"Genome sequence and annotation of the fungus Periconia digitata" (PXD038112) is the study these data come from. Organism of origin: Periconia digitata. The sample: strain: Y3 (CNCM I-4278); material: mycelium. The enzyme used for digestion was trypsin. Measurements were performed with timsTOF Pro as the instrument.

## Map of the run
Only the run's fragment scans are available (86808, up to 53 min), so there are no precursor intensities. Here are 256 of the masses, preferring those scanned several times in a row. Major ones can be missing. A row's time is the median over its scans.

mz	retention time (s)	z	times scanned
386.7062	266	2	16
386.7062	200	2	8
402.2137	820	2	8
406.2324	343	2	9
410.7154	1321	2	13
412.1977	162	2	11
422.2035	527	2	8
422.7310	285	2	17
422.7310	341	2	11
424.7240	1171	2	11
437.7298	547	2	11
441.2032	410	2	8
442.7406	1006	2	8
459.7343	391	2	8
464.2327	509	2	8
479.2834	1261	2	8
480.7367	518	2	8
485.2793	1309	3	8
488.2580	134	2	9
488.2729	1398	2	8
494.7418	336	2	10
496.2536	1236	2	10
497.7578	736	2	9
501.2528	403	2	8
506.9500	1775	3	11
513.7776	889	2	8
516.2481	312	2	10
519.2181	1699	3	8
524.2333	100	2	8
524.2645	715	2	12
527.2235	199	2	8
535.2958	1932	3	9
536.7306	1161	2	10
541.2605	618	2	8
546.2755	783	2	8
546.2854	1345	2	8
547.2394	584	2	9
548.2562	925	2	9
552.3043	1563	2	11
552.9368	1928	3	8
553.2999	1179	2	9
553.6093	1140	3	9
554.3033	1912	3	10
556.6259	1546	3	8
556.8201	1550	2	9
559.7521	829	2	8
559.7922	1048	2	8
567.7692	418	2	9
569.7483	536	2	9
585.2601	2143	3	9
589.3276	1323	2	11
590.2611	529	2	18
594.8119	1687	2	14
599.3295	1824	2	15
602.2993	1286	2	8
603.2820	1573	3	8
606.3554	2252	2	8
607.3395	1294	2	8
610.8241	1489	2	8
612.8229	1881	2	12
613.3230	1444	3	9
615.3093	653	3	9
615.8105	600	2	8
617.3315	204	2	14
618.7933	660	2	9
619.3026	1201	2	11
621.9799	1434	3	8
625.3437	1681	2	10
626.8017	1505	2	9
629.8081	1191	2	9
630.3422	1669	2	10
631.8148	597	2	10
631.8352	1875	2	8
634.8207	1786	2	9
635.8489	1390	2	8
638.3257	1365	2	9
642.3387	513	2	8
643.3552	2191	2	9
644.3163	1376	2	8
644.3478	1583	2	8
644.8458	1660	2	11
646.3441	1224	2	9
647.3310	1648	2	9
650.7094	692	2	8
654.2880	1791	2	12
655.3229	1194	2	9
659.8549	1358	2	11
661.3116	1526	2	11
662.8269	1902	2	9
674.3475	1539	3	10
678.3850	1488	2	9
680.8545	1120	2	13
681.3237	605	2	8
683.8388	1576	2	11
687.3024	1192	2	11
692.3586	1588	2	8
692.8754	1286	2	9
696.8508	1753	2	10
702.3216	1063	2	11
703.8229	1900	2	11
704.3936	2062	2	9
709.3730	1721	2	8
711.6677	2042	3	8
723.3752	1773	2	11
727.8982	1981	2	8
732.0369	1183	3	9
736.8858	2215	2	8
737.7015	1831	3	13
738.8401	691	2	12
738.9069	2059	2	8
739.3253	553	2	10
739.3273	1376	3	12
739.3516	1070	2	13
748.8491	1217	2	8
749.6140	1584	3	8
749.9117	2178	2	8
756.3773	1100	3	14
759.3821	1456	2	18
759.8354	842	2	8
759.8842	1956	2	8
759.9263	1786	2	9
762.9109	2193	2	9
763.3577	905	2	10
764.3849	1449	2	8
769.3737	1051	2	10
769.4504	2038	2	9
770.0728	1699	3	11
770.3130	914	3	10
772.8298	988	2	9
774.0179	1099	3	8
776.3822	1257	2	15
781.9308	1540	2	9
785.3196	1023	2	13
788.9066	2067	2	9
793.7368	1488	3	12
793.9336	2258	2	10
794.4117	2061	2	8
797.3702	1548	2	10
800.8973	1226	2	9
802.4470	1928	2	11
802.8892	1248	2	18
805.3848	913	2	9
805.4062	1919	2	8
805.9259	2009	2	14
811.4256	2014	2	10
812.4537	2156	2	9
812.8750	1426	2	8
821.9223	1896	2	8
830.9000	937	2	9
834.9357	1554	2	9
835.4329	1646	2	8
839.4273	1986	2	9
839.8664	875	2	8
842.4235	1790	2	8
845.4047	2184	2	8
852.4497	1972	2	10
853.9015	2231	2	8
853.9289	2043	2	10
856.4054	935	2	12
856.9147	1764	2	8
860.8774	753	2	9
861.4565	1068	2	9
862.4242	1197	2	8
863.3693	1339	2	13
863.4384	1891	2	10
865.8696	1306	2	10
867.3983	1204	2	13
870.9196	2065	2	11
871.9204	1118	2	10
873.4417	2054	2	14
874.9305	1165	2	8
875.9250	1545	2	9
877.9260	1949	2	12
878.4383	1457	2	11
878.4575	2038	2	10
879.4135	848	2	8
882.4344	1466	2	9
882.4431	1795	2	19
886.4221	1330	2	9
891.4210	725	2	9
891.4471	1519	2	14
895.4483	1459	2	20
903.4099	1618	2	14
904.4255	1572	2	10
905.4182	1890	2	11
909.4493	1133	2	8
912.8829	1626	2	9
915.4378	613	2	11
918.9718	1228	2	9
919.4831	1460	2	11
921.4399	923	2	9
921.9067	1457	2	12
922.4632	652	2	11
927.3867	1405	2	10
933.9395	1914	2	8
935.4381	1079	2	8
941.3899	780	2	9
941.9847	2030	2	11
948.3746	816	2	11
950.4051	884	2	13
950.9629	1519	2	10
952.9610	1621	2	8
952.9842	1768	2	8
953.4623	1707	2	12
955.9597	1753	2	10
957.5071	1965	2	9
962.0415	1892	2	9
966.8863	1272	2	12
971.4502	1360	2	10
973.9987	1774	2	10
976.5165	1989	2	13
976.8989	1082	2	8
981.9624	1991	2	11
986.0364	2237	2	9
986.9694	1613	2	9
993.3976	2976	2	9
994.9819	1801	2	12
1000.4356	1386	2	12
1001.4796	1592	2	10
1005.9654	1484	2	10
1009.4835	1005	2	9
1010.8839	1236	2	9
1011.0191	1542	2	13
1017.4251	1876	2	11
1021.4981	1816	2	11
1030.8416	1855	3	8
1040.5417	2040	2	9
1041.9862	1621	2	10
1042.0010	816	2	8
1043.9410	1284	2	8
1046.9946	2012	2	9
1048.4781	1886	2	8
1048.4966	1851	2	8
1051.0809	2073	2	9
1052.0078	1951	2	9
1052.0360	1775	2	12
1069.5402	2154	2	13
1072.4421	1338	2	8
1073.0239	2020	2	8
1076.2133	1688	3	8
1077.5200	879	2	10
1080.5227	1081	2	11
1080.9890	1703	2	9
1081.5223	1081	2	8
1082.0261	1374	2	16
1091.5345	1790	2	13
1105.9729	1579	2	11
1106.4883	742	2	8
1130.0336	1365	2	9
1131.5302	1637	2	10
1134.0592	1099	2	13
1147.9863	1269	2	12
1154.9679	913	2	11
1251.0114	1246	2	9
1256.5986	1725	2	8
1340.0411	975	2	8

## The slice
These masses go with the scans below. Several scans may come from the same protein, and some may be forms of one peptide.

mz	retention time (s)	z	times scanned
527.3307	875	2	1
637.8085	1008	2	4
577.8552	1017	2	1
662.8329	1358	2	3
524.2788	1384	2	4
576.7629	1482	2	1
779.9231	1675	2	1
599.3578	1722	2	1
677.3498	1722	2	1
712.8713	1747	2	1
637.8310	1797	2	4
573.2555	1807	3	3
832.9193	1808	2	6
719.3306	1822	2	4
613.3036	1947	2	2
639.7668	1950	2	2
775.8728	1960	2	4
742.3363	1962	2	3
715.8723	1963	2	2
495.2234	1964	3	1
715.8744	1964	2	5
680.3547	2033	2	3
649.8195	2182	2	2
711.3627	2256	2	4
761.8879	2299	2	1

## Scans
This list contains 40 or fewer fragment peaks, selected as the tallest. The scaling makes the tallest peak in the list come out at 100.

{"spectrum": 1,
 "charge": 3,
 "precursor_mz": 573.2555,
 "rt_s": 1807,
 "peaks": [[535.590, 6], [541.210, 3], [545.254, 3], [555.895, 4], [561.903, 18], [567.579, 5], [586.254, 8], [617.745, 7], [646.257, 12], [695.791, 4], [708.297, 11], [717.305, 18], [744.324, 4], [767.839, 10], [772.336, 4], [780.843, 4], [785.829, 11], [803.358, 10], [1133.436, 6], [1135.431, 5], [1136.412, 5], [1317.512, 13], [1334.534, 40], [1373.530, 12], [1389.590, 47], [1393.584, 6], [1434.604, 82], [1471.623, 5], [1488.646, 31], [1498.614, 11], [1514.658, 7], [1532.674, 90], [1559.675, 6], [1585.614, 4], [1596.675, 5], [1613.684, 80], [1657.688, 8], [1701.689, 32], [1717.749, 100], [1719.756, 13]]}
Possible sequences: unknown

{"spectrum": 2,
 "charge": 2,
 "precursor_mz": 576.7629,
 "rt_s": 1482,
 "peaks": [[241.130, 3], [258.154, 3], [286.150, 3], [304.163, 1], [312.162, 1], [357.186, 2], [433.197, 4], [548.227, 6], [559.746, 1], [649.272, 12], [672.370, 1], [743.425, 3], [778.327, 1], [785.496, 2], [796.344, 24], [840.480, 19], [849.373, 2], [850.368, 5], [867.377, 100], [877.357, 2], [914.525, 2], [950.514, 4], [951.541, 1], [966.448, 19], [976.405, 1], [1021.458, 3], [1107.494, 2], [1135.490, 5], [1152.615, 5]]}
Possible sequences:
1. WVAFTDEER	99%
Peak annotations: y(2) = 304.16 | y(3) = 433.20 | y(4) = 548.23 | y(5) = 649.27 | y(6) = 796.34 | y(7) = 867.38 | y(8) = 966.45 | b(2) = 286.15 | b(3) = 357.19 | b(7) = 849.37 | y(6)-H2O = 778.33 | y(7)-NH3 = 850.37 | a(2) = 258.15

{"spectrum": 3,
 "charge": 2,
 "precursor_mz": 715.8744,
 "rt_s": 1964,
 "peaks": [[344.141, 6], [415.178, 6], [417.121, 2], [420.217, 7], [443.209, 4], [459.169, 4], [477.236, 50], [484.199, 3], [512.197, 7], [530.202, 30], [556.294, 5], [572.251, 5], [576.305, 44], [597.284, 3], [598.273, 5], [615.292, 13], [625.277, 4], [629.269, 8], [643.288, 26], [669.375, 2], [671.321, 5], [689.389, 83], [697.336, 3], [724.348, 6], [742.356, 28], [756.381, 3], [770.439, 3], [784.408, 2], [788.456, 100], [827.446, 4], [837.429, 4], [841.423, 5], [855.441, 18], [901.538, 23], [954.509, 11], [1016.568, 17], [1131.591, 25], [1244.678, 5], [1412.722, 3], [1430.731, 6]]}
Possible sequences:
1. ADIDDIVLVGGSTR	99%
Peak annotations: y(4) = 420.22 | y(5) = 477.24 | y(6) = 576.31 | y(7) = 689.39 | y(8) = 788.46 | y(9) = 901.54 | y(10) = 1016.57 | y(11) = 1131.59 | y(12) = 1244.68 | b(4) = 415.18 | b(5) = 530.20 | b(6) = 643.29 | b(7) = 742.36 | b(8) = 855.44 | b(9) = 954.51 | y(8)-H2O = 770.44 | b(5)-H2O = 512.20 | b(6)-H2O = 625.28 | b(7)-H2O = 724.35 | b(8)-H2O = 837.43 | a(6) = 615.29 | a(8) = 827.45 | precursor = 1430.73 | internal DID = 344.14 | internal DDIV = 443.21 | internal DIDD = 459.17

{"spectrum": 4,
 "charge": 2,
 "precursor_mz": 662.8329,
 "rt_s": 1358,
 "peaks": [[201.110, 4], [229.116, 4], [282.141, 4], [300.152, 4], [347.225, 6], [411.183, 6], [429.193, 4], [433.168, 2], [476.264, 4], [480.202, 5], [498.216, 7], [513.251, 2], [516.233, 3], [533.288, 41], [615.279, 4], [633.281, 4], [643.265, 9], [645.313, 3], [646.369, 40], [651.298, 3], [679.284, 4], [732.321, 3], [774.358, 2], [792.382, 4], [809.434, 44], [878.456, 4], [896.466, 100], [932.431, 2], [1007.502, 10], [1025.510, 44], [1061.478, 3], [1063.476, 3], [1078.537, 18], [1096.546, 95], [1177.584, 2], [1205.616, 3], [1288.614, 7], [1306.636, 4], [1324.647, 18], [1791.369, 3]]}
Possible sequences:
1. EVAESYLGETVK	99%
Peak annotations: y(3) = 347.23 | y(4) = 476.26 | y(5) = 533.29 | y(6) = 646.37 | y(7) = 809.43 | y(8) = 896.47 | y(9) = 1025.51 | y(9)²⁺ = 513.25 | y(10) = 1096.55 | b(2) = 229.12 | b(3) = 300.15 | b(4) = 429.19 | b(5) = 516.23 | b(6) = 679.28 | b(7) = 792.38 | y(8)-H2O = 878.46 | y(9)-H2O = 1007.50 | y(10)-H2O = 1078.54 | y(11)-H2O = 1177.58 | b(3)-H2O = 282.14 | b(4)-H2O = 411.18 | b(5)-H2O = 498.22 | b(7)-H2O = 774.36 | b(10)-H2O = 1061.48 | precursor = 1324.65

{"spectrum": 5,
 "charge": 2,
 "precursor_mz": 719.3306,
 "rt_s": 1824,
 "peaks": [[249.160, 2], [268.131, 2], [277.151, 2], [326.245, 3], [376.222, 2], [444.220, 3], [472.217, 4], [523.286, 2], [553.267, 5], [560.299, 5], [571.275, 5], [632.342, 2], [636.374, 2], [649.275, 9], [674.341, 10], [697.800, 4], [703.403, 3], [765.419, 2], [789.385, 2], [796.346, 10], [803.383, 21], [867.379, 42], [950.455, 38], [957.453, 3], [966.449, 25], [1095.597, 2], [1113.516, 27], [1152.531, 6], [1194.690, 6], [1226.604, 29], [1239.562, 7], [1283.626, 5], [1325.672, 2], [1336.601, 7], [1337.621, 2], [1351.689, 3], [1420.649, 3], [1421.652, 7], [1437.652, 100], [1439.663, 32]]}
Relative to scan 2, the neutral mass is about 285.14 Da heavier. Shared peaks include that scan's y(5), y(6), y(7) and y(8).
Possible sequences:
1. TPSWVAFTDEER	99%
Peak annotations: y(5) = 649.28 | y(6) = 796.35 | y(7) = 867.38 | y(8) = 966.45 | y(9) = 1152.53 | y(10) = 1239.56 | y(11) = 1336.60 | b(4) = 472.22 | b(7) = 789.39 | b(3)-H2O = 268.13 | b(5)-H2O = 553.27 | a(4) = 444.22 | precursor = 1437.65

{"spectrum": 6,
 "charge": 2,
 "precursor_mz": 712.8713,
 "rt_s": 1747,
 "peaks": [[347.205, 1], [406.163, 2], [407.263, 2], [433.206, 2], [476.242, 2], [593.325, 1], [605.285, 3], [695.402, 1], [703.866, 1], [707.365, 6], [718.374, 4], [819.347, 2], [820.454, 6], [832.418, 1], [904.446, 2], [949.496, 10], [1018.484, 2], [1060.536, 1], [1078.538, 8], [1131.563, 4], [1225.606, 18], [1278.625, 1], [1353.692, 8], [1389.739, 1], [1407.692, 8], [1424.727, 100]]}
Possible sequences:
1. AKFEELNADLFK	99%
Peak annotations: y(3) = 407.26 | y(5) = 593.33 | y(6) = 707.37 | y(7) = 820.45 | y(8) = 949.50 | y(9) = 1078.54 | y(10) = 1225.61 | y(11) = 1353.69 | b(3) = 347.21 | b(4) = 476.24 | b(5) = 605.29 | b(6) = 718.37 | b(7) = 832.42 | b(9) = 1018.48 | b(10) = 1131.56 | b(11) = 1278.63 | y(9)-H2O = 1060.54 | precursor-H2O²⁺ = 703.87 | precursor = 1424.73

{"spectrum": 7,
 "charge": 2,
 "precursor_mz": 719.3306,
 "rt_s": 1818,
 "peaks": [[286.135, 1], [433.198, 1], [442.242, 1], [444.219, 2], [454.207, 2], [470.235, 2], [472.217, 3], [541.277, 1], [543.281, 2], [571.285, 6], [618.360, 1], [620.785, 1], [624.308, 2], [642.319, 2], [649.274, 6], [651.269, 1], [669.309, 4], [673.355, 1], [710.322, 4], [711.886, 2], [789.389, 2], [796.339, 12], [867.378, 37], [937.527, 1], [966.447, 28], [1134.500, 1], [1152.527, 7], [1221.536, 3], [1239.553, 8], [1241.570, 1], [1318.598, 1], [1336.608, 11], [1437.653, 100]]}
Same precursor as scan 5 and at about the same time. The peaks in common include scan 5's b(7), y(5), y(6), y(7), y(8), y(9), y(10) and y(11).
Possible sequences:
1. TPSWVAFTDEER	99%
Peak annotations: y(3) = 433.20 | y(5) = 649.27 | y(6) = 796.34 | y(7) = 867.38 | y(8) = 966.45 | y(9) = 1152.53 | y(10) = 1239.55 | y(11) = 1336.61 | b(3) = 286.14 | b(4) = 472.22 | b(5) = 571.29 | b(6) = 642.32 | b(7) = 789.39 | b(10) = 1134.50 | y(10)-H2O = 1221.54 | y(11)-H2O = 1318.60 | b(4)-H2O = 454.21 | b(6)-H2O = 624.31 | a(4) = 444.22 | precursor-H2O²⁺ = 710.32 | precursor = 1437.65 | internal PSWV = 470.24 | internal PSWVA = 541.28

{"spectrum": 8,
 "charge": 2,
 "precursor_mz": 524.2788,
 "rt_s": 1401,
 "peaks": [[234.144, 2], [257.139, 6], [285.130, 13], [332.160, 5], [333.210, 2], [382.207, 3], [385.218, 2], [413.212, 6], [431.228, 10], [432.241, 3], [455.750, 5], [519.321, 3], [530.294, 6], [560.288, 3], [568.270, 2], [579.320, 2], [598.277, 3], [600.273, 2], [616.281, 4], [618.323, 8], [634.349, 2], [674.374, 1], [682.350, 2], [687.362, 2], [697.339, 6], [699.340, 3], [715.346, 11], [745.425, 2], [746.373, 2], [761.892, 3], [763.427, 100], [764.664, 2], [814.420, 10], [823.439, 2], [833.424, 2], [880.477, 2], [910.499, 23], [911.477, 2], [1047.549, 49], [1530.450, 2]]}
Possible sequences:
1. HFPFSVVSK	99%
Peak annotations: y(2) = 234.14 | y(3) = 333.21 | y(5) = 519.32 | y(7) = 763.43 | y(8) = 910.50 | y(8)²⁺ = 455.75 | b(2) = 285.13 | b(5) = 616.28 | b(6) = 715.35 | b(7) = 814.42 | y(7)-H2O = 745.43 | b(5)-H2O = 598.28 | b(6)-H2O = 697.34 | a(2) = 257.14 | precursor = 1047.55 | internal PFS = 332.16 | internal PFSV = 431.23 | internal PFSVV = 530.29

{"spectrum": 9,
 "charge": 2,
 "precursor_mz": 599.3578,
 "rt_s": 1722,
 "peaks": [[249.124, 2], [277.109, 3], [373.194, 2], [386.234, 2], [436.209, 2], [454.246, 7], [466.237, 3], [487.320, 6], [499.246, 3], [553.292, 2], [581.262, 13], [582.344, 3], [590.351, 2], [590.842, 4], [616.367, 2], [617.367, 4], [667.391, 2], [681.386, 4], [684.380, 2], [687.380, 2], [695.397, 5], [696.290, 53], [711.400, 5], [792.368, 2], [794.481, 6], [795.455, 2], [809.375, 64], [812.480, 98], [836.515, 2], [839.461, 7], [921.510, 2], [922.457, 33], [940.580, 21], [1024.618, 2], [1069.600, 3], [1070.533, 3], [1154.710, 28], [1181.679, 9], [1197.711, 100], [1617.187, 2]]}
Possible sequences:
1. (carb)-TLKPVEQVLK	85%
Peak annotations: y(4) = 487.32 | y(5) = 616.37 | y(7) = 812.48 | y(8) = 940.58 | b(3) = 386.23 | b(6) = 711.40 | b(7) = 839.46 | y(7)-H2O = 794.48 | y(7)-NH3 = 795.46 | b(8)-NH3 = 921.51 | precursor-H2O²⁺ = 590.35 | precursor-NH3²⁺ = 590.84 | precursor = 1197.71 | internal PVEQV = 553.29

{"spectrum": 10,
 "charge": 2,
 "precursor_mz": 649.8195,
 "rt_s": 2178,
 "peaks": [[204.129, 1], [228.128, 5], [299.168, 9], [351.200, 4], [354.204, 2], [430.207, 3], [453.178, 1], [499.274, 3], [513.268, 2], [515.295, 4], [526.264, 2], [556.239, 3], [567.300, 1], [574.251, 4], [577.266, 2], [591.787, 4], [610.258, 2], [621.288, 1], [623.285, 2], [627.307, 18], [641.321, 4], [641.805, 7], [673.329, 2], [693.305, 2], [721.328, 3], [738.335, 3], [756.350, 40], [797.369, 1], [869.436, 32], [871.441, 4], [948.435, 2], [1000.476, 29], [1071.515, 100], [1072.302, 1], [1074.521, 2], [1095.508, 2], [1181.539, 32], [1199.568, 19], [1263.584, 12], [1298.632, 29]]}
Possible sequences:
1. VQAMLEEFFGK	99%
Peak annotations: y(2) = 204.13 | y(3) = 351.20 | y(5) = 627.31 | y(6) = 756.35 | y(7) = 869.44 | y(8) = 1000.48 | y(9) = 1071.52 | y(10) = 1199.57 | b(2) = 228.13 | b(3) = 299.17 | b(4) = 430.21 | b(8) = 948.44 | b(9) = 1095.51 | y(6)-H2O = 738.34 | y(10)-H2O = 1181.54 | b(5)-NH3 = 526.26 | precursor = 1298.63

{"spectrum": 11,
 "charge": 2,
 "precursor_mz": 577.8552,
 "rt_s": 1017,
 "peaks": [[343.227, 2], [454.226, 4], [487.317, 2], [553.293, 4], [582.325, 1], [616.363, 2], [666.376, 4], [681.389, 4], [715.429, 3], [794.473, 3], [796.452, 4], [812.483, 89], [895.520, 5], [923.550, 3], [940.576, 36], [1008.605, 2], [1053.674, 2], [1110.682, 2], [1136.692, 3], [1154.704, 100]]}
Against scan 9, this peptide measures about 43.01 Da lighter. Shared peaks include that scan's y(4), y(5), y(7) and y(8). Moved by the same mass: that scan's b(7) to 796.45.
Possible sequences:
1. TLKPVEQVLK	99%
Peak annotations: y(4) = 487.32 | y(5) = 616.36 | y(6) = 715.43 | y(7) = 812.48 | y(8) = 940.58 | b(7) = 796.45 | b(8) = 895.52 | b(9) = 1008.61 | y(7)-H2O = 794.47 | y(8)-NH3 = 923.55 | precursor = 1154.70 | internal PVEQ = 454.23 | internal PVEQV = 553.29 | internal PVEQVL = 666.38

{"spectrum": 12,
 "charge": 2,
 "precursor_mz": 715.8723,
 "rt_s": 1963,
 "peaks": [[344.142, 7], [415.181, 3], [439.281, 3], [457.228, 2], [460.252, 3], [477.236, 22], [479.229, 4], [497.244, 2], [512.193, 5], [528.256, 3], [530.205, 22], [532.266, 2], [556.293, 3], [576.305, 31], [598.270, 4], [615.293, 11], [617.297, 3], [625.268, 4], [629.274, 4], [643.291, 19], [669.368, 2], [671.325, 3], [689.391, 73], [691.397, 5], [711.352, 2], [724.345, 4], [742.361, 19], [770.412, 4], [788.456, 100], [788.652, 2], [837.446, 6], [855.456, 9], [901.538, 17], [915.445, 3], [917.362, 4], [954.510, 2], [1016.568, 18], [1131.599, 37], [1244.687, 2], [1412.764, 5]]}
Same precursor as scan 3 and at about the same time. The peaks in common include scan 3's y(5), y(6), y(7), y(8), y(9), y(10), y(11) and y(12).
Possible sequences:
1. ADIDDIVLVGGSTR	99%
Peak annotations: y(5) = 477.24 | y(6) = 576.31 | y(7) = 689.39 | y(8) = 788.46 | y(9) = 901.54 | y(10) = 1016.57 | y(11) = 1131.60 | y(12) = 1244.69 | b(4) = 415.18 | b(5) = 530.21 | b(6) = 643.29 | b(7) = 742.36 | b(8) = 855.46 | b(9) = 954.51 | b(5)-H2O = 512.19 | b(7)-H2O = 724.35 | b(8)-H2O = 837.45 | a(6) = 615.29 | internal DID = 344.14 | internal IDDI = 457.23

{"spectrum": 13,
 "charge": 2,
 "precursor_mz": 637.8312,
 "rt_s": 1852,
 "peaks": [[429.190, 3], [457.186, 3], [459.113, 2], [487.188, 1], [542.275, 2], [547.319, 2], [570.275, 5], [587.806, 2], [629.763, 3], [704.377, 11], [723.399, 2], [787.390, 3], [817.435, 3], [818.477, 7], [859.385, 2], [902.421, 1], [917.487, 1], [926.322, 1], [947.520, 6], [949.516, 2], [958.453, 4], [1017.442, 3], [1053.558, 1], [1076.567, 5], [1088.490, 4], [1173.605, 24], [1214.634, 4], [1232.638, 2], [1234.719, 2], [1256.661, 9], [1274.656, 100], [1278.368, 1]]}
Possible sequences:
1. TPEEISAMVLGK	99%
Peak annotations: y(5) = 547.32 | y(8) = 818.48 | y(9) = 947.52 | y(10) = 1076.57 | y(11) = 1173.61 | b(4) = 457.19 | b(5) = 570.28 | b(8) = 859.39 | b(9) = 958.45 | precursor = 1274.66

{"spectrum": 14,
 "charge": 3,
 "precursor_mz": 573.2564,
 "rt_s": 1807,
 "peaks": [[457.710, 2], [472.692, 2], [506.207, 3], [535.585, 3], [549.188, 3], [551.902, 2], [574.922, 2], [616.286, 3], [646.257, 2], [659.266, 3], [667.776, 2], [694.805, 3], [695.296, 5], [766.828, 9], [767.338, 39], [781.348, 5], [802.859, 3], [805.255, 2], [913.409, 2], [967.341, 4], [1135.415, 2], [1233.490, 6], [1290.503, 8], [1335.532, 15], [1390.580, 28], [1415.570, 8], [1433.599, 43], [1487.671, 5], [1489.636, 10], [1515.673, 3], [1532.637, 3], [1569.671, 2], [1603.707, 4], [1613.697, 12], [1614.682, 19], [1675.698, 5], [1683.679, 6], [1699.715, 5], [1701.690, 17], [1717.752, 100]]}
Possible sequences: unidentified

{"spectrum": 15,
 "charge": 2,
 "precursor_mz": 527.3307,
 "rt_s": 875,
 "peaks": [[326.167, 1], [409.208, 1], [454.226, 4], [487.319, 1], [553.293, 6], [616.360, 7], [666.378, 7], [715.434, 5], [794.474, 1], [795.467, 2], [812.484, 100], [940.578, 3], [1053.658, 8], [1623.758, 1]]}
Against scan 11, this peptide measures about 101.05 Da lighter. Shared peaks include scan 11's y(4), y(5), y(6), y(7) and y(8). Moved by the same mass: that scan's b(8) to 794.47 (b(7) here).
Possible sequences:
1. LKPVEQVLK	99%
Peak annotations: y(4) = 487.32 | y(5) = 616.36 | y(6) = 715.43 | y(7) = 812.48 | y(8) = 940.58 | b(7) = 794.47 | y(7)-NH3 = 795.47 | precursor = 1053.66 | internal PVE = 326.17 | internal PVEQ = 454.23 | internal PVEQV = 553.29 | internal PVEQVL = 666.38

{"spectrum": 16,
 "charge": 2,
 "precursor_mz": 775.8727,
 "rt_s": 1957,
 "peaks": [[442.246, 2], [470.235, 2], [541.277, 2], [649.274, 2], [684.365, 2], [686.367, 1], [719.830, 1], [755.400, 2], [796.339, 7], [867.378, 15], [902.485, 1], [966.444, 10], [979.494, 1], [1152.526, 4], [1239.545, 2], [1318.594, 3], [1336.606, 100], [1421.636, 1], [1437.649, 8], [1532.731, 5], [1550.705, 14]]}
Compared with scan 5, this peptide measures about 113.08 Da heavier. The peaks in common include that scan's y(5), y(6), y(7), y(8), y(9), y(10) and y(11).
Possible sequences:
1. ITPSWVAFTDEER	99%
Peak annotations: y(5) = 649.27 | y(6) = 796.34 | y(7) = 867.38 | y(8) = 966.44 | y(9) = 1152.53 | y(10) = 1239.55 | y(11) = 1336.61 | y(12) = 1437.65 | b(6) = 684.37 | b(7) = 755.40 | y(11)-H2O = 1318.59 | internal PSWV = 470.24

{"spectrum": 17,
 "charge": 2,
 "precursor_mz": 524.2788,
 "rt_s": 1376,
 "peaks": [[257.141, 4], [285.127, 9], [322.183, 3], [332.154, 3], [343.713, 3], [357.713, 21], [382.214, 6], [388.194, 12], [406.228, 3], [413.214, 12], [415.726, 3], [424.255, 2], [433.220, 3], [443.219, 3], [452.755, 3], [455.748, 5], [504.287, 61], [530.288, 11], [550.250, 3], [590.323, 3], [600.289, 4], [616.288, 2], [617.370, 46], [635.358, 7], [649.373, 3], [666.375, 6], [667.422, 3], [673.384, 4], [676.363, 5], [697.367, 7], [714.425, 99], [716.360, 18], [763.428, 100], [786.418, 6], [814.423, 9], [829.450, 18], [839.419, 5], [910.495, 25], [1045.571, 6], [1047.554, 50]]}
The same precursor as scan 8 and at about the same time. The peaks in common include that scan's b(2), b(5), b(7), y(7), y(8) and y(8)²⁺.
Possible sequences:
1. HFPFSVVSK	99%
Peak annotations: y(6) = 666.38 | y(7) = 763.43 | y(7)²⁺ = 382.21 | y(8) = 910.50 | y(8)²⁺ = 455.75 | b(2) = 285.13 | b(5) = 616.29 | b(7) = 814.42 | a(2) = 257.14 | a(7) = 786.42 | precursor = 1047.55

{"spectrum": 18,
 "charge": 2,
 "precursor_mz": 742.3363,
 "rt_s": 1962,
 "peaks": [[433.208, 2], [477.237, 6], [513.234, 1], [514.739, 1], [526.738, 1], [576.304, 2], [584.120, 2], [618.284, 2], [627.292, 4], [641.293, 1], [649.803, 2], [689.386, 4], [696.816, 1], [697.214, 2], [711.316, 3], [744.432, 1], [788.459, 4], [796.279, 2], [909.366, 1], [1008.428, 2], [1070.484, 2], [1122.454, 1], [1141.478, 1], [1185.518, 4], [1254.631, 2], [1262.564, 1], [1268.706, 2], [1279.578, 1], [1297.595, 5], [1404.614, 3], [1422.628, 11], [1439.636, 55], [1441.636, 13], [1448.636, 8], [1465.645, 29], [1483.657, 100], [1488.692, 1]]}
Possible sequences:
1. ADIDDIVLVGGSTR + an iron(III) ion in place of three protons (+52.911 Da) (site open)	40%
Peak annotations: y(5) = 477.24 | y(6) = 576.30 | y(7) = 689.39 | y(8) = 788.46 | y(12) = 1297.60 | y(12)-H2O = 1279.58

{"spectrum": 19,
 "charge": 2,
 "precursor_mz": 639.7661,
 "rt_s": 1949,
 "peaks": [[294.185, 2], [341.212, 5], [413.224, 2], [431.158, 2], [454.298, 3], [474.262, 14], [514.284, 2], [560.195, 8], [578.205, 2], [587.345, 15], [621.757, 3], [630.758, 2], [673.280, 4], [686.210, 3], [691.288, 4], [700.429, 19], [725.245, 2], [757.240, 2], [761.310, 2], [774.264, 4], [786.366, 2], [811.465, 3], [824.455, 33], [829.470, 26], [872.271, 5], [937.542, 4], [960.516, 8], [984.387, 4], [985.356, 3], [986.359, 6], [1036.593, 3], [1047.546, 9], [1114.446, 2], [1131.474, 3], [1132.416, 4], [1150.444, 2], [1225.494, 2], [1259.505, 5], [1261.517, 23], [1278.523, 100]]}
Possible sequences:
1. FEELNADLFK with an iron(III) ion in place of three protons (+52.911 Da) (unlocalised)	40%
Peak annotations: y(2) = 294.19 | y(9) = 1131.47 | b(5) = 686.21 | b(6) = 757.24 | b(7) = 872.27 | b(8) = 985.36 | b(9) = 1132.42 | y(8)-H2O = 984.39 | y(9)-NH3 = 1114.45 | precursor-H2O²⁺ = 630.76

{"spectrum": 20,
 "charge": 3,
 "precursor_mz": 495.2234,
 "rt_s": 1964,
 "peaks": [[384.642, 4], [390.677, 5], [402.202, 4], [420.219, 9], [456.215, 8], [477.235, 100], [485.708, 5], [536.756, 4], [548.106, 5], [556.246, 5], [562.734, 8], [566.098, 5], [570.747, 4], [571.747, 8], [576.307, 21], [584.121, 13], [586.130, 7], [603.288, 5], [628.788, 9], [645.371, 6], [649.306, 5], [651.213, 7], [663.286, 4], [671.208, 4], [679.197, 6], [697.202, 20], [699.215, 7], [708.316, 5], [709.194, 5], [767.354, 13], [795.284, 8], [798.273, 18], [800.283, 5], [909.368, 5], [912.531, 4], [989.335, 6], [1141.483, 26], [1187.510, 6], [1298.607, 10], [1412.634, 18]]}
Possible sequences:
1. ADIDDIVLVGGSTR plus an iron(III) ion in place of three protons (+52.911 Da), site not determined	40%
Peak annotations: y(4) = 420.22 | y(5) = 477.24 | y(6) = 576.31 | y(12)²⁺ = 649.31 | y(13) = 1412.63 | b(7) = 795.28 | y(4)-H2O = 402.20

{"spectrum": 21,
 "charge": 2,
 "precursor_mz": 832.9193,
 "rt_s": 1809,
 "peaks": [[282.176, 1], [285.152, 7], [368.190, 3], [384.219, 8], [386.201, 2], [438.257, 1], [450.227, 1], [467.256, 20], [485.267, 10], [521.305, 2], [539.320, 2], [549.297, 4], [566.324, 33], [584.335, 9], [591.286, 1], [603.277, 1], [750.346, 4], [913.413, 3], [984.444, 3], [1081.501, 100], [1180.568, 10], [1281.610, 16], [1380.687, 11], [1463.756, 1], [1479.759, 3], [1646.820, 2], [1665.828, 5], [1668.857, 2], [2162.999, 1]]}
Possible sequences:
1. NAVVTVPAYFNDAQR	99%
Peak annotations: y(5) = 603.28 | y(6) = 750.35 | y(7) = 913.41 | y(8) = 984.44 | y(9) = 1081.50 | y(10) = 1180.57 | y(11) = 1281.61 | y(12) = 1380.69 | y(13) = 1479.76 | b(3) = 285.15 | b(4) = 384.22 | b(5) = 485.27 | b(6) = 584.34 | b(5)-H2O = 467.26 | b(6)-H2O = 566.32

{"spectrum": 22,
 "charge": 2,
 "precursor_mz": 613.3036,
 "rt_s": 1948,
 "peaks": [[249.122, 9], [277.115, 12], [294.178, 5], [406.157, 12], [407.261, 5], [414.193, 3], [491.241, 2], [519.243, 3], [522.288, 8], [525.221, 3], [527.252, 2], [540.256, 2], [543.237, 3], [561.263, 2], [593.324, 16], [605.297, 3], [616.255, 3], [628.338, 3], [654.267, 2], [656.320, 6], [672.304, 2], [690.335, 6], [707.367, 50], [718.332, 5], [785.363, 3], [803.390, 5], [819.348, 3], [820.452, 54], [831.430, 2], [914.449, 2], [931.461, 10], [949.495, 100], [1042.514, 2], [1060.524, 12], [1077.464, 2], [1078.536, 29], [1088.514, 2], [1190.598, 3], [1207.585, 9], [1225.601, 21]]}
Compared with scan 6, this peptide measures about 199.14 Da lighter. Shared peaks include that scan's y(3), y(5), y(6), y(7), y(8) and y(9). Shifted by that mass: that scan's b(4) to 277.12 (b(2) here), b(5) to 406.16 (b(3) here), b(6) to 519.24 (b(4) here), b(9) to 819.35 (b(7) here).
Possible sequences:
1. FEELNADLFK	99%
Peak annotations: y(2) = 294.18 | y(3) = 407.26 | y(4) = 522.29 | y(5) = 593.32 | y(6) = 707.37 | y(7) = 820.45 | y(8) = 949.50 | y(9) = 1078.54 | b(2) = 277.12 | b(3) = 406.16 | b(4) = 519.24 | b(7) = 819.35 | y(6)-NH3 = 690.34 | y(9)-H2O = 1060.52 | b(5)-NH3 = 616.26 | a(2) = 249.12 | precursor = 1225.60 | internal LNAD = 414.19

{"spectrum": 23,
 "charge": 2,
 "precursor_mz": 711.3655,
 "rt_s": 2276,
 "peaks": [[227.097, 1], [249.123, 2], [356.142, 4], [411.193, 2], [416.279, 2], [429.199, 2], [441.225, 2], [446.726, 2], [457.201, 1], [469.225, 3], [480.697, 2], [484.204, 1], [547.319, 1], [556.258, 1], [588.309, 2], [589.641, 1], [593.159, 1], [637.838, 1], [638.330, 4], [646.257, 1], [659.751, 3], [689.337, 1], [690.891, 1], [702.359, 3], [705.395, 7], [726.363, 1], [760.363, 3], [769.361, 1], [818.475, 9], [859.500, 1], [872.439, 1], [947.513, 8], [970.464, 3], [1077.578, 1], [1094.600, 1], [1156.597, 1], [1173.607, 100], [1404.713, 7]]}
Relative to scan 13, the neutral mass is about 147.07 Da heavier. Shared peaks include that scan's y(5), y(8), y(9) and y(11).
Possible sequences:
1. FTPEEISAMVLGK	99%
Peak annotations: y(4) = 416.28 | y(5) = 547.32 | y(7) = 705.40 | y(8) = 818.48 | y(9) = 947.51 | y(11) = 1173.61 | y(12)²⁺ = 637.84 | b(2) = 249.12 | y(11)-NH3 = 1156.60 | b(4)-H2O = 457.20 | precursor-H2O²⁺ = 702.36 | internal PEE = 356.14 | internal PEEI = 469.23 | internal PEEIS = 556.26

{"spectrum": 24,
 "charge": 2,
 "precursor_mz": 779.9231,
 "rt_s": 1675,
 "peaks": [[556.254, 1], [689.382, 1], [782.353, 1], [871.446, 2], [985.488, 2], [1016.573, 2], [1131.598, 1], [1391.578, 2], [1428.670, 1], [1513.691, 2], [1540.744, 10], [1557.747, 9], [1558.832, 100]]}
Relative to scan 3, the neutral mass is about 128.10 Da heavier. Recurring here: that scan's y(7), y(10) and y(11).
Possible sequences:
1. KADIDDIVLVGGSTR	60%
Peak annotations: y(7) = 689.38 | y(10) = 1016.57 | y(11) = 1131.60

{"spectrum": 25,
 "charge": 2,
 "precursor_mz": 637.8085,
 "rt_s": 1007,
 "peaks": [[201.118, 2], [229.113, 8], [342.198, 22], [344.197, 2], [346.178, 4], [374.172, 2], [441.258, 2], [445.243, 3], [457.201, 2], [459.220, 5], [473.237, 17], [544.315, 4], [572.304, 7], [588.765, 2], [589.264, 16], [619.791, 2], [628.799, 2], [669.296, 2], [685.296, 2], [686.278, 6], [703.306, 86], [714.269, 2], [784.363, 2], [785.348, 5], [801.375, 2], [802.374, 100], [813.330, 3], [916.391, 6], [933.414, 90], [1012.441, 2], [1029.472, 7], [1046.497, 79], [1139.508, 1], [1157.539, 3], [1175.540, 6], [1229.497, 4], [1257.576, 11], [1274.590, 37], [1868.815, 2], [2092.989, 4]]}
Possible sequences:
1. VEIMVNDQGNR	99%
Peak annotations: y(3) = 346.18 | y(5) = 589.26 | y(6) = 703.31 | y(7) = 802.37 | y(8) = 933.41 | y(9) = 1046.50 | y(10) = 1175.54 | b(3) = 342.20 | b(4) = 473.24 | b(5) = 572.30 | b(7) = 801.38 | y(6)-H2O = 685.30 | y(6)-NH3 = 686.28 | y(7)-NH3 = 785.35 | y(8)-NH3 = 916.39 | y(9)-NH3 = 1029.47 | a(4) = 445.24 | a(5) = 544.32 | precursor-H2O²⁺ = 628.80 | internal IMV = 344.20 | internal EIM = 374.17 | internal VNDQ = 457.20

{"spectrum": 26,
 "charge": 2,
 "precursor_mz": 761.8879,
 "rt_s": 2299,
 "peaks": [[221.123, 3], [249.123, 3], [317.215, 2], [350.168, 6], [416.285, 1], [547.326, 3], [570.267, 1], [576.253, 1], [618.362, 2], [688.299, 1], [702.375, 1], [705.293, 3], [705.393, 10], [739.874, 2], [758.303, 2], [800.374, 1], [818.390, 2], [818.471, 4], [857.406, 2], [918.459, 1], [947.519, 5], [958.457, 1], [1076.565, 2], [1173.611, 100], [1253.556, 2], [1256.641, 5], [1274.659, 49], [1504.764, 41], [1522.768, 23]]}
Compared with scan 23, the neutral mass is about 101.04 Da heavier. Shared peaks include scan 23's y(4), y(5), y(7), y(8), y(9) and y(11). Shifted by that mass: scan 23's b(2) to 350.17 (b(3) here).
Possible sequences:
1. TFTPEEISAMVLGK	99%
Peak annotations: y(3) = 317.22 | y(4) = 416.29 | y(5) = 547.33 | y(6) = 618.36 | y(7) = 705.39 | y(8) = 818.47 | y(9) = 947.52 | y(10) = 1076.57 | y(11) = 1173.61 | y(12) = 1274.66 | b(2) = 249.12 | b(3) = 350.17 | b(7) = 818.39 | y(12)-H2O = 1256.64 | b(7)-H2O = 800.37 | b(9)-H2O = 958.46 | precursor = 1522.77

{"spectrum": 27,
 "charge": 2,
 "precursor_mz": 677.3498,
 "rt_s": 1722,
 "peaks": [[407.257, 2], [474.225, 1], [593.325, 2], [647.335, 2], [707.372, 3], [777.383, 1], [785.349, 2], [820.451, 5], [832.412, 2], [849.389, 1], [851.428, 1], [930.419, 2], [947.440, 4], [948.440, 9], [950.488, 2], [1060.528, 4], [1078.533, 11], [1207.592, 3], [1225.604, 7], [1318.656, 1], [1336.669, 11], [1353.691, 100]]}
Compared with scan 6, the neutral mass is about 71.04 Da lighter. Shared peaks include scan 6's y(5), y(6), y(7), y(9) and y(10). Shifted by that mass: scan 6's b(6) to 647.34 (b(5) here), b(9) to 947.44 (b(8) here), b(10) to 1060.53 (b(9) here), b(11) to 1207.59 (b(10) here).
Possible sequences:
1. KFEELNADLFK	99%
Peak annotations: y(5) = 593.33 | y(6) = 707.37 | y(7) = 820.45 | y(9) = 1078.53 | y(10) = 1225.60 | b(5) = 647.34 | b(7) = 832.41 | b(8) = 947.44 | b(8)²⁺ = 474.23 | b(9) = 1060.53 | b(10) = 1207.59 | b(8)-NH3 = 930.42 | precursor = 1353.69

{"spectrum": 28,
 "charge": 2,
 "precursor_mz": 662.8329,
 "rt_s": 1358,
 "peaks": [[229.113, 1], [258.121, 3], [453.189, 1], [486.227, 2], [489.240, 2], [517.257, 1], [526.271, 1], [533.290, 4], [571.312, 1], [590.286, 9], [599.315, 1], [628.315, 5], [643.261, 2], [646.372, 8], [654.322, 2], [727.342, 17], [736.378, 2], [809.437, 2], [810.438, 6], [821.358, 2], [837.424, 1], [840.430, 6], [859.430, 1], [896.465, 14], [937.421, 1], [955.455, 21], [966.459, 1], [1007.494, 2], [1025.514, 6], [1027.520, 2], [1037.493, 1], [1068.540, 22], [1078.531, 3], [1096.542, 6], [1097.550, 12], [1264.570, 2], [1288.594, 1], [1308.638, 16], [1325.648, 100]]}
The same precursor as scan 4 and at about the same time. Recurring here: scan 4's b(2), y(5), y(6), y(7), y(8), y(9) and y(10).
Possible sequences:
1. EVAESYLGETVK	99%
Peak annotations: y(5) = 533.29 | y(6) = 646.37 | y(7) = 809.44 | y(8) = 896.47 | y(9) = 1025.51 | y(10) = 1096.54 | b(2) = 229.11 | y(9)-H2O = 1007.49 | y(10)-H2O = 1078.53 | precursor-NH3²⁺ = 654.32
Probable co-eluting peptide: AWIDLHTEANR/2 at m/z 663.33, with b(2) = 258.12 | y(4) = 489.24 | y(5) = 590.29 | b(5) = 599.32 | y(6) = 727.34 | b(6) = 736.38 | b(7) = 837.42 | y(7) = 840.43 | y(8) = 955.46 | b(8) = 966.46 | b(9) = 1037.49 | y(9) = 1068.54

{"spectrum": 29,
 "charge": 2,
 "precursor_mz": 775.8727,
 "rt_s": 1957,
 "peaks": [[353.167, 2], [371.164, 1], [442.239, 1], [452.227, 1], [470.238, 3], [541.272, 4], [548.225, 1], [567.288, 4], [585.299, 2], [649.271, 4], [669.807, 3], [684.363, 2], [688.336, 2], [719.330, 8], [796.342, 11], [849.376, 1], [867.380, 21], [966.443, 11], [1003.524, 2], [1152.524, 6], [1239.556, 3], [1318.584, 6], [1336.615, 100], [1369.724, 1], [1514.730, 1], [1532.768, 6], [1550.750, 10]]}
Same precursor as scan 16 and at about the same time. Recurring here: scan 16's b(6), y(5), y(6), y(7), y(8), y(9), y(10) and y(11).
Possible sequences:
1. ITPSWVAFTDEER	99%
Peak annotations: y(4) = 548.23 | y(5) = 649.27 | y(6) = 796.34 | y(7) = 867.38 | y(8) = 966.44 | y(9) = 1152.52 | y(10) = 1239.56 | y(11) = 1336.62 | y(12)²⁺ = 719.33 | b(5) = 585.30 | b(6) = 684.36 | b(9) = 1003.52 | y(7)-H2O = 849.38 | y(11)-H2O = 1318.58 | b(5)-H2O = 567.29 | internal PSWV = 470.24 | internal PSWVA = 541.27 | internal PSWVAF = 688.34

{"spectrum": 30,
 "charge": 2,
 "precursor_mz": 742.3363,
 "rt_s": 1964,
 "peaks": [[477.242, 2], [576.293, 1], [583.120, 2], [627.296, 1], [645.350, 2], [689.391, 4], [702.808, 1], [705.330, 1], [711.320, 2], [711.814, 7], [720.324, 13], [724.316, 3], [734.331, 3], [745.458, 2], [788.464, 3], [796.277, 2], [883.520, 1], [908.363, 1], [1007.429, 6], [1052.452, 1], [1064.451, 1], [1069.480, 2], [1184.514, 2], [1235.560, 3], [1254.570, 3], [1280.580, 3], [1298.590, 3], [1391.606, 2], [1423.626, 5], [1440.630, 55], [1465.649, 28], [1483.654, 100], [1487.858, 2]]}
Possible sequences:
1. ADIDDIVLVGGSTR and an iron(III) ion in place of three protons (+52.911 Da), position not fixed by the fragments	40%
Peak annotations: y(5) = 477.24 | y(7) = 689.39 | y(8) = 788.46 | y(10) = 1069.48 | y(11) = 1184.51 | b(5) = 583.12 | b(8) = 908.36 | b(9) = 1007.43 | b(10) = 1064.45 | y(10)-NH3 = 1052.45 | y(12)-NH3 = 1280.58 | precursor = 1483.65

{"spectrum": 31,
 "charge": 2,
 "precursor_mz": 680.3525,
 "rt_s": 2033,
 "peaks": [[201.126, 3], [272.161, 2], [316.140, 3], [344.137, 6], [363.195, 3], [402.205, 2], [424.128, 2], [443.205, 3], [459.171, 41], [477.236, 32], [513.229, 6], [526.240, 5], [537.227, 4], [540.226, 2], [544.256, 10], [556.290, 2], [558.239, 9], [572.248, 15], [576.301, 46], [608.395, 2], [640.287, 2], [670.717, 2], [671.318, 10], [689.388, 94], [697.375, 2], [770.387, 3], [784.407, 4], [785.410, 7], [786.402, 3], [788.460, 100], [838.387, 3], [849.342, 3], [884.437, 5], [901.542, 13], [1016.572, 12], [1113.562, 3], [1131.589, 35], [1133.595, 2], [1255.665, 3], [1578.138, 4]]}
Against scan 12, the neutral mass is about 71.04 Da lighter. The peaks in common include scan 12's y(5), y(6), y(7), y(8), y(9), y(10) and y(11). Moved by the same mass: that scan's b(4) to 344.14 (b(3) here), b(5) to 459.17 (b(4) here), b(6) to 572.25 (b(5) here), b(7) to 671.32 (b(6) here), b(8) to 784.41 (b(7) here).
Possible sequences:
1. DIDDIVLVGGSTR	99%
Peak annotations: y(3) = 363.20 | y(5) = 477.24 | y(6) = 576.30 | y(7) = 689.39 | y(8) = 788.46 | y(9) = 901.54 | y(10) = 1016.57 | y(11) = 1131.59 | b(3) = 344.14 | b(4) = 459.17 | b(5) = 572.25 | b(6) = 671.32 | b(7) = 784.41 | y(4)-H2O = 402.21 | y(11)-H2O = 1113.56 | a(2) = 201.13 | a(5) = 544.26

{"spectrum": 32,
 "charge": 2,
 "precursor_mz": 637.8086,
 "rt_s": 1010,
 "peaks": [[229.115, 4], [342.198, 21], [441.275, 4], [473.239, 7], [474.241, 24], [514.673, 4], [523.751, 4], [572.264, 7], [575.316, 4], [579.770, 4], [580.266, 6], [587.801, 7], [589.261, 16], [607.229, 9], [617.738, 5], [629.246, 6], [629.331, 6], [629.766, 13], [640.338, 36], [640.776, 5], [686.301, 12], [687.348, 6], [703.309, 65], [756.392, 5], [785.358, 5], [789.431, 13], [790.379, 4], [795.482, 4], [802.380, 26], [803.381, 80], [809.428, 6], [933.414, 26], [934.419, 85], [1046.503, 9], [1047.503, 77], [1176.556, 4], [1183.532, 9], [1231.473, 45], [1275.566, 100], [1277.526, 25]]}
Same precursor as scan 25 and at about the same time. Recurring here: scan 25's b(3), b(4), y(5), y(6), y(7), y(8) and y(9).
Possible sequences:
1. VEIMVNDQGNR	99%
Peak annotations: y(4) = 474.24 | y(5) = 589.26 | y(6) = 703.31 | y(7) = 802.38 | y(8) = 933.41 | y(9) = 1046.50 | y(9)²⁺ = 523.75 | b(2) = 229.12 | b(3) = 342.20 | b(4) = 473.24 | y(7)-NH3 = 785.36 | y(10)-NH3²⁺ = 579.77

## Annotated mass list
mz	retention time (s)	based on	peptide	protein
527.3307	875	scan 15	LKPVEQVLK	Endoplasmic reticulum chaperone BiP (A0A9W4U9G3)
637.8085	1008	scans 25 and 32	VEIMVNDQGNR	Endoplasmic reticulum chaperone BiP (A0A9W4U9G3)
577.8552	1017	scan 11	TLKPVEQVLK	Endoplasmic reticulum chaperone BiP (A0A9W4U9G3)
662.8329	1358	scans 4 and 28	EVAESYLGETVK	Endoplasmic reticulum chaperone BiP (A0A9W4U9G3)
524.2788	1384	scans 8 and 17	HFPFSVVSK	Endoplasmic reticulum chaperone BiP (A0A9W4U9G3)
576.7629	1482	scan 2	WVAFTDEER	Endoplasmic reticulum chaperone BiP (A0A9W4U9G3)
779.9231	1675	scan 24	KADIDDIVLVGGSTR (uncertain)	Endoplasmic reticulum chaperone BiP (A0A9W4U9G3), if the peptide is right
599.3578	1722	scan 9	(carb)-TLKPVEQVLK	Endoplasmic reticulum chaperone BiP (A0A9W4U9G3)
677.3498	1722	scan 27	KFEELNADLFK	Endoplasmic reticulum chaperone BiP (A0A9W4U9G3)
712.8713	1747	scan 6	AKFEELNADLFK	Endoplasmic reticulum chaperone BiP (A0A9W4U9G3)
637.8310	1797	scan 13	TPEEISAMVLGK	Endoplasmic reticulum chaperone BiP (A0A9W4U9G3)
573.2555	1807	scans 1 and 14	not assigned	-
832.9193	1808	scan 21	NAVVTVPAYFNDAQR	Endoplasmic reticulum chaperone BiP (A0A9W4U9G3)
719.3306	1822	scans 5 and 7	TPSWVAFTDEER	Endoplasmic reticulum chaperone BiP (A0A9W4U9G3)
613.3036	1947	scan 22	FEELNADLFK	Endoplasmic reticulum chaperone BiP (A0A9W4U9G3)
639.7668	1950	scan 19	FEELNADLFK plus an iron(III) ion in place of three protons (+52.911 Da), site not determined (only a guess)	Endoplasmic reticulum chaperone BiP (A0A9W4U9G3), if the peptide is right
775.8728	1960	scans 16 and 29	ITPSWVAFTDEER	Endoplasmic reticulum chaperone BiP (A0A9W4U9G3)
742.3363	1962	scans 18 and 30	ADIDDIVLVGGSTR with an iron(III) ion in place of three protons (+52.911 Da); the site is not settled (only a guess)	Endoplasmic reticulum chaperone BiP (A0A9W4U9G3), if the peptide is right
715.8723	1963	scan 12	ADIDDIVLVGGSTR	Endoplasmic reticulum chaperone BiP (A0A9W4U9G3)
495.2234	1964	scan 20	ADIDDIVLVGGSTR + an iron(III) ion in place of three protons (+52.911 Da) (site open) (only a guess)	Endoplasmic reticulum chaperone BiP (A0A9W4U9G3), if the peptide is right
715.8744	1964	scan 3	ADIDDIVLVGGSTR	Endoplasmic reticulum chaperone BiP (A0A9W4U9G3)
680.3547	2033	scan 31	DIDDIVLVGGSTR	Endoplasmic reticulum chaperone BiP (A0A9W4U9G3)
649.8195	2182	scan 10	VQAMLEEFFGK	Endoplasmic reticulum chaperone BiP (A0A9W4U9G3)
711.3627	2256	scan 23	FTPEEISAMVLGK	Endoplasmic reticulum chaperone BiP (A0A9W4U9G3)
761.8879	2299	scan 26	TFTPEEISAMVLGK	Endoplasmic reticulum chaperone BiP (A0A9W4U9G3)

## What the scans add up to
- Scans 2, 3, 4, 5, 6, 7, 8, 9, 10, 11, 12, 13, 15, 16, 17, 21, 22, 23, 25, 26, 27, 28, 29, 31 and 32: 18 peptides of Endoplasmic reticulum chaperone BiP (PDIGIT_LOCUS5104, A0A9W4U9G3). These scans cover residues 73-96, 136-144, 160-173, 176-202, 347-358, 360-369, 376-389 and 393-403 of its 674 residues. Scans 18, 19, 20, 24 and 30 may belong here too.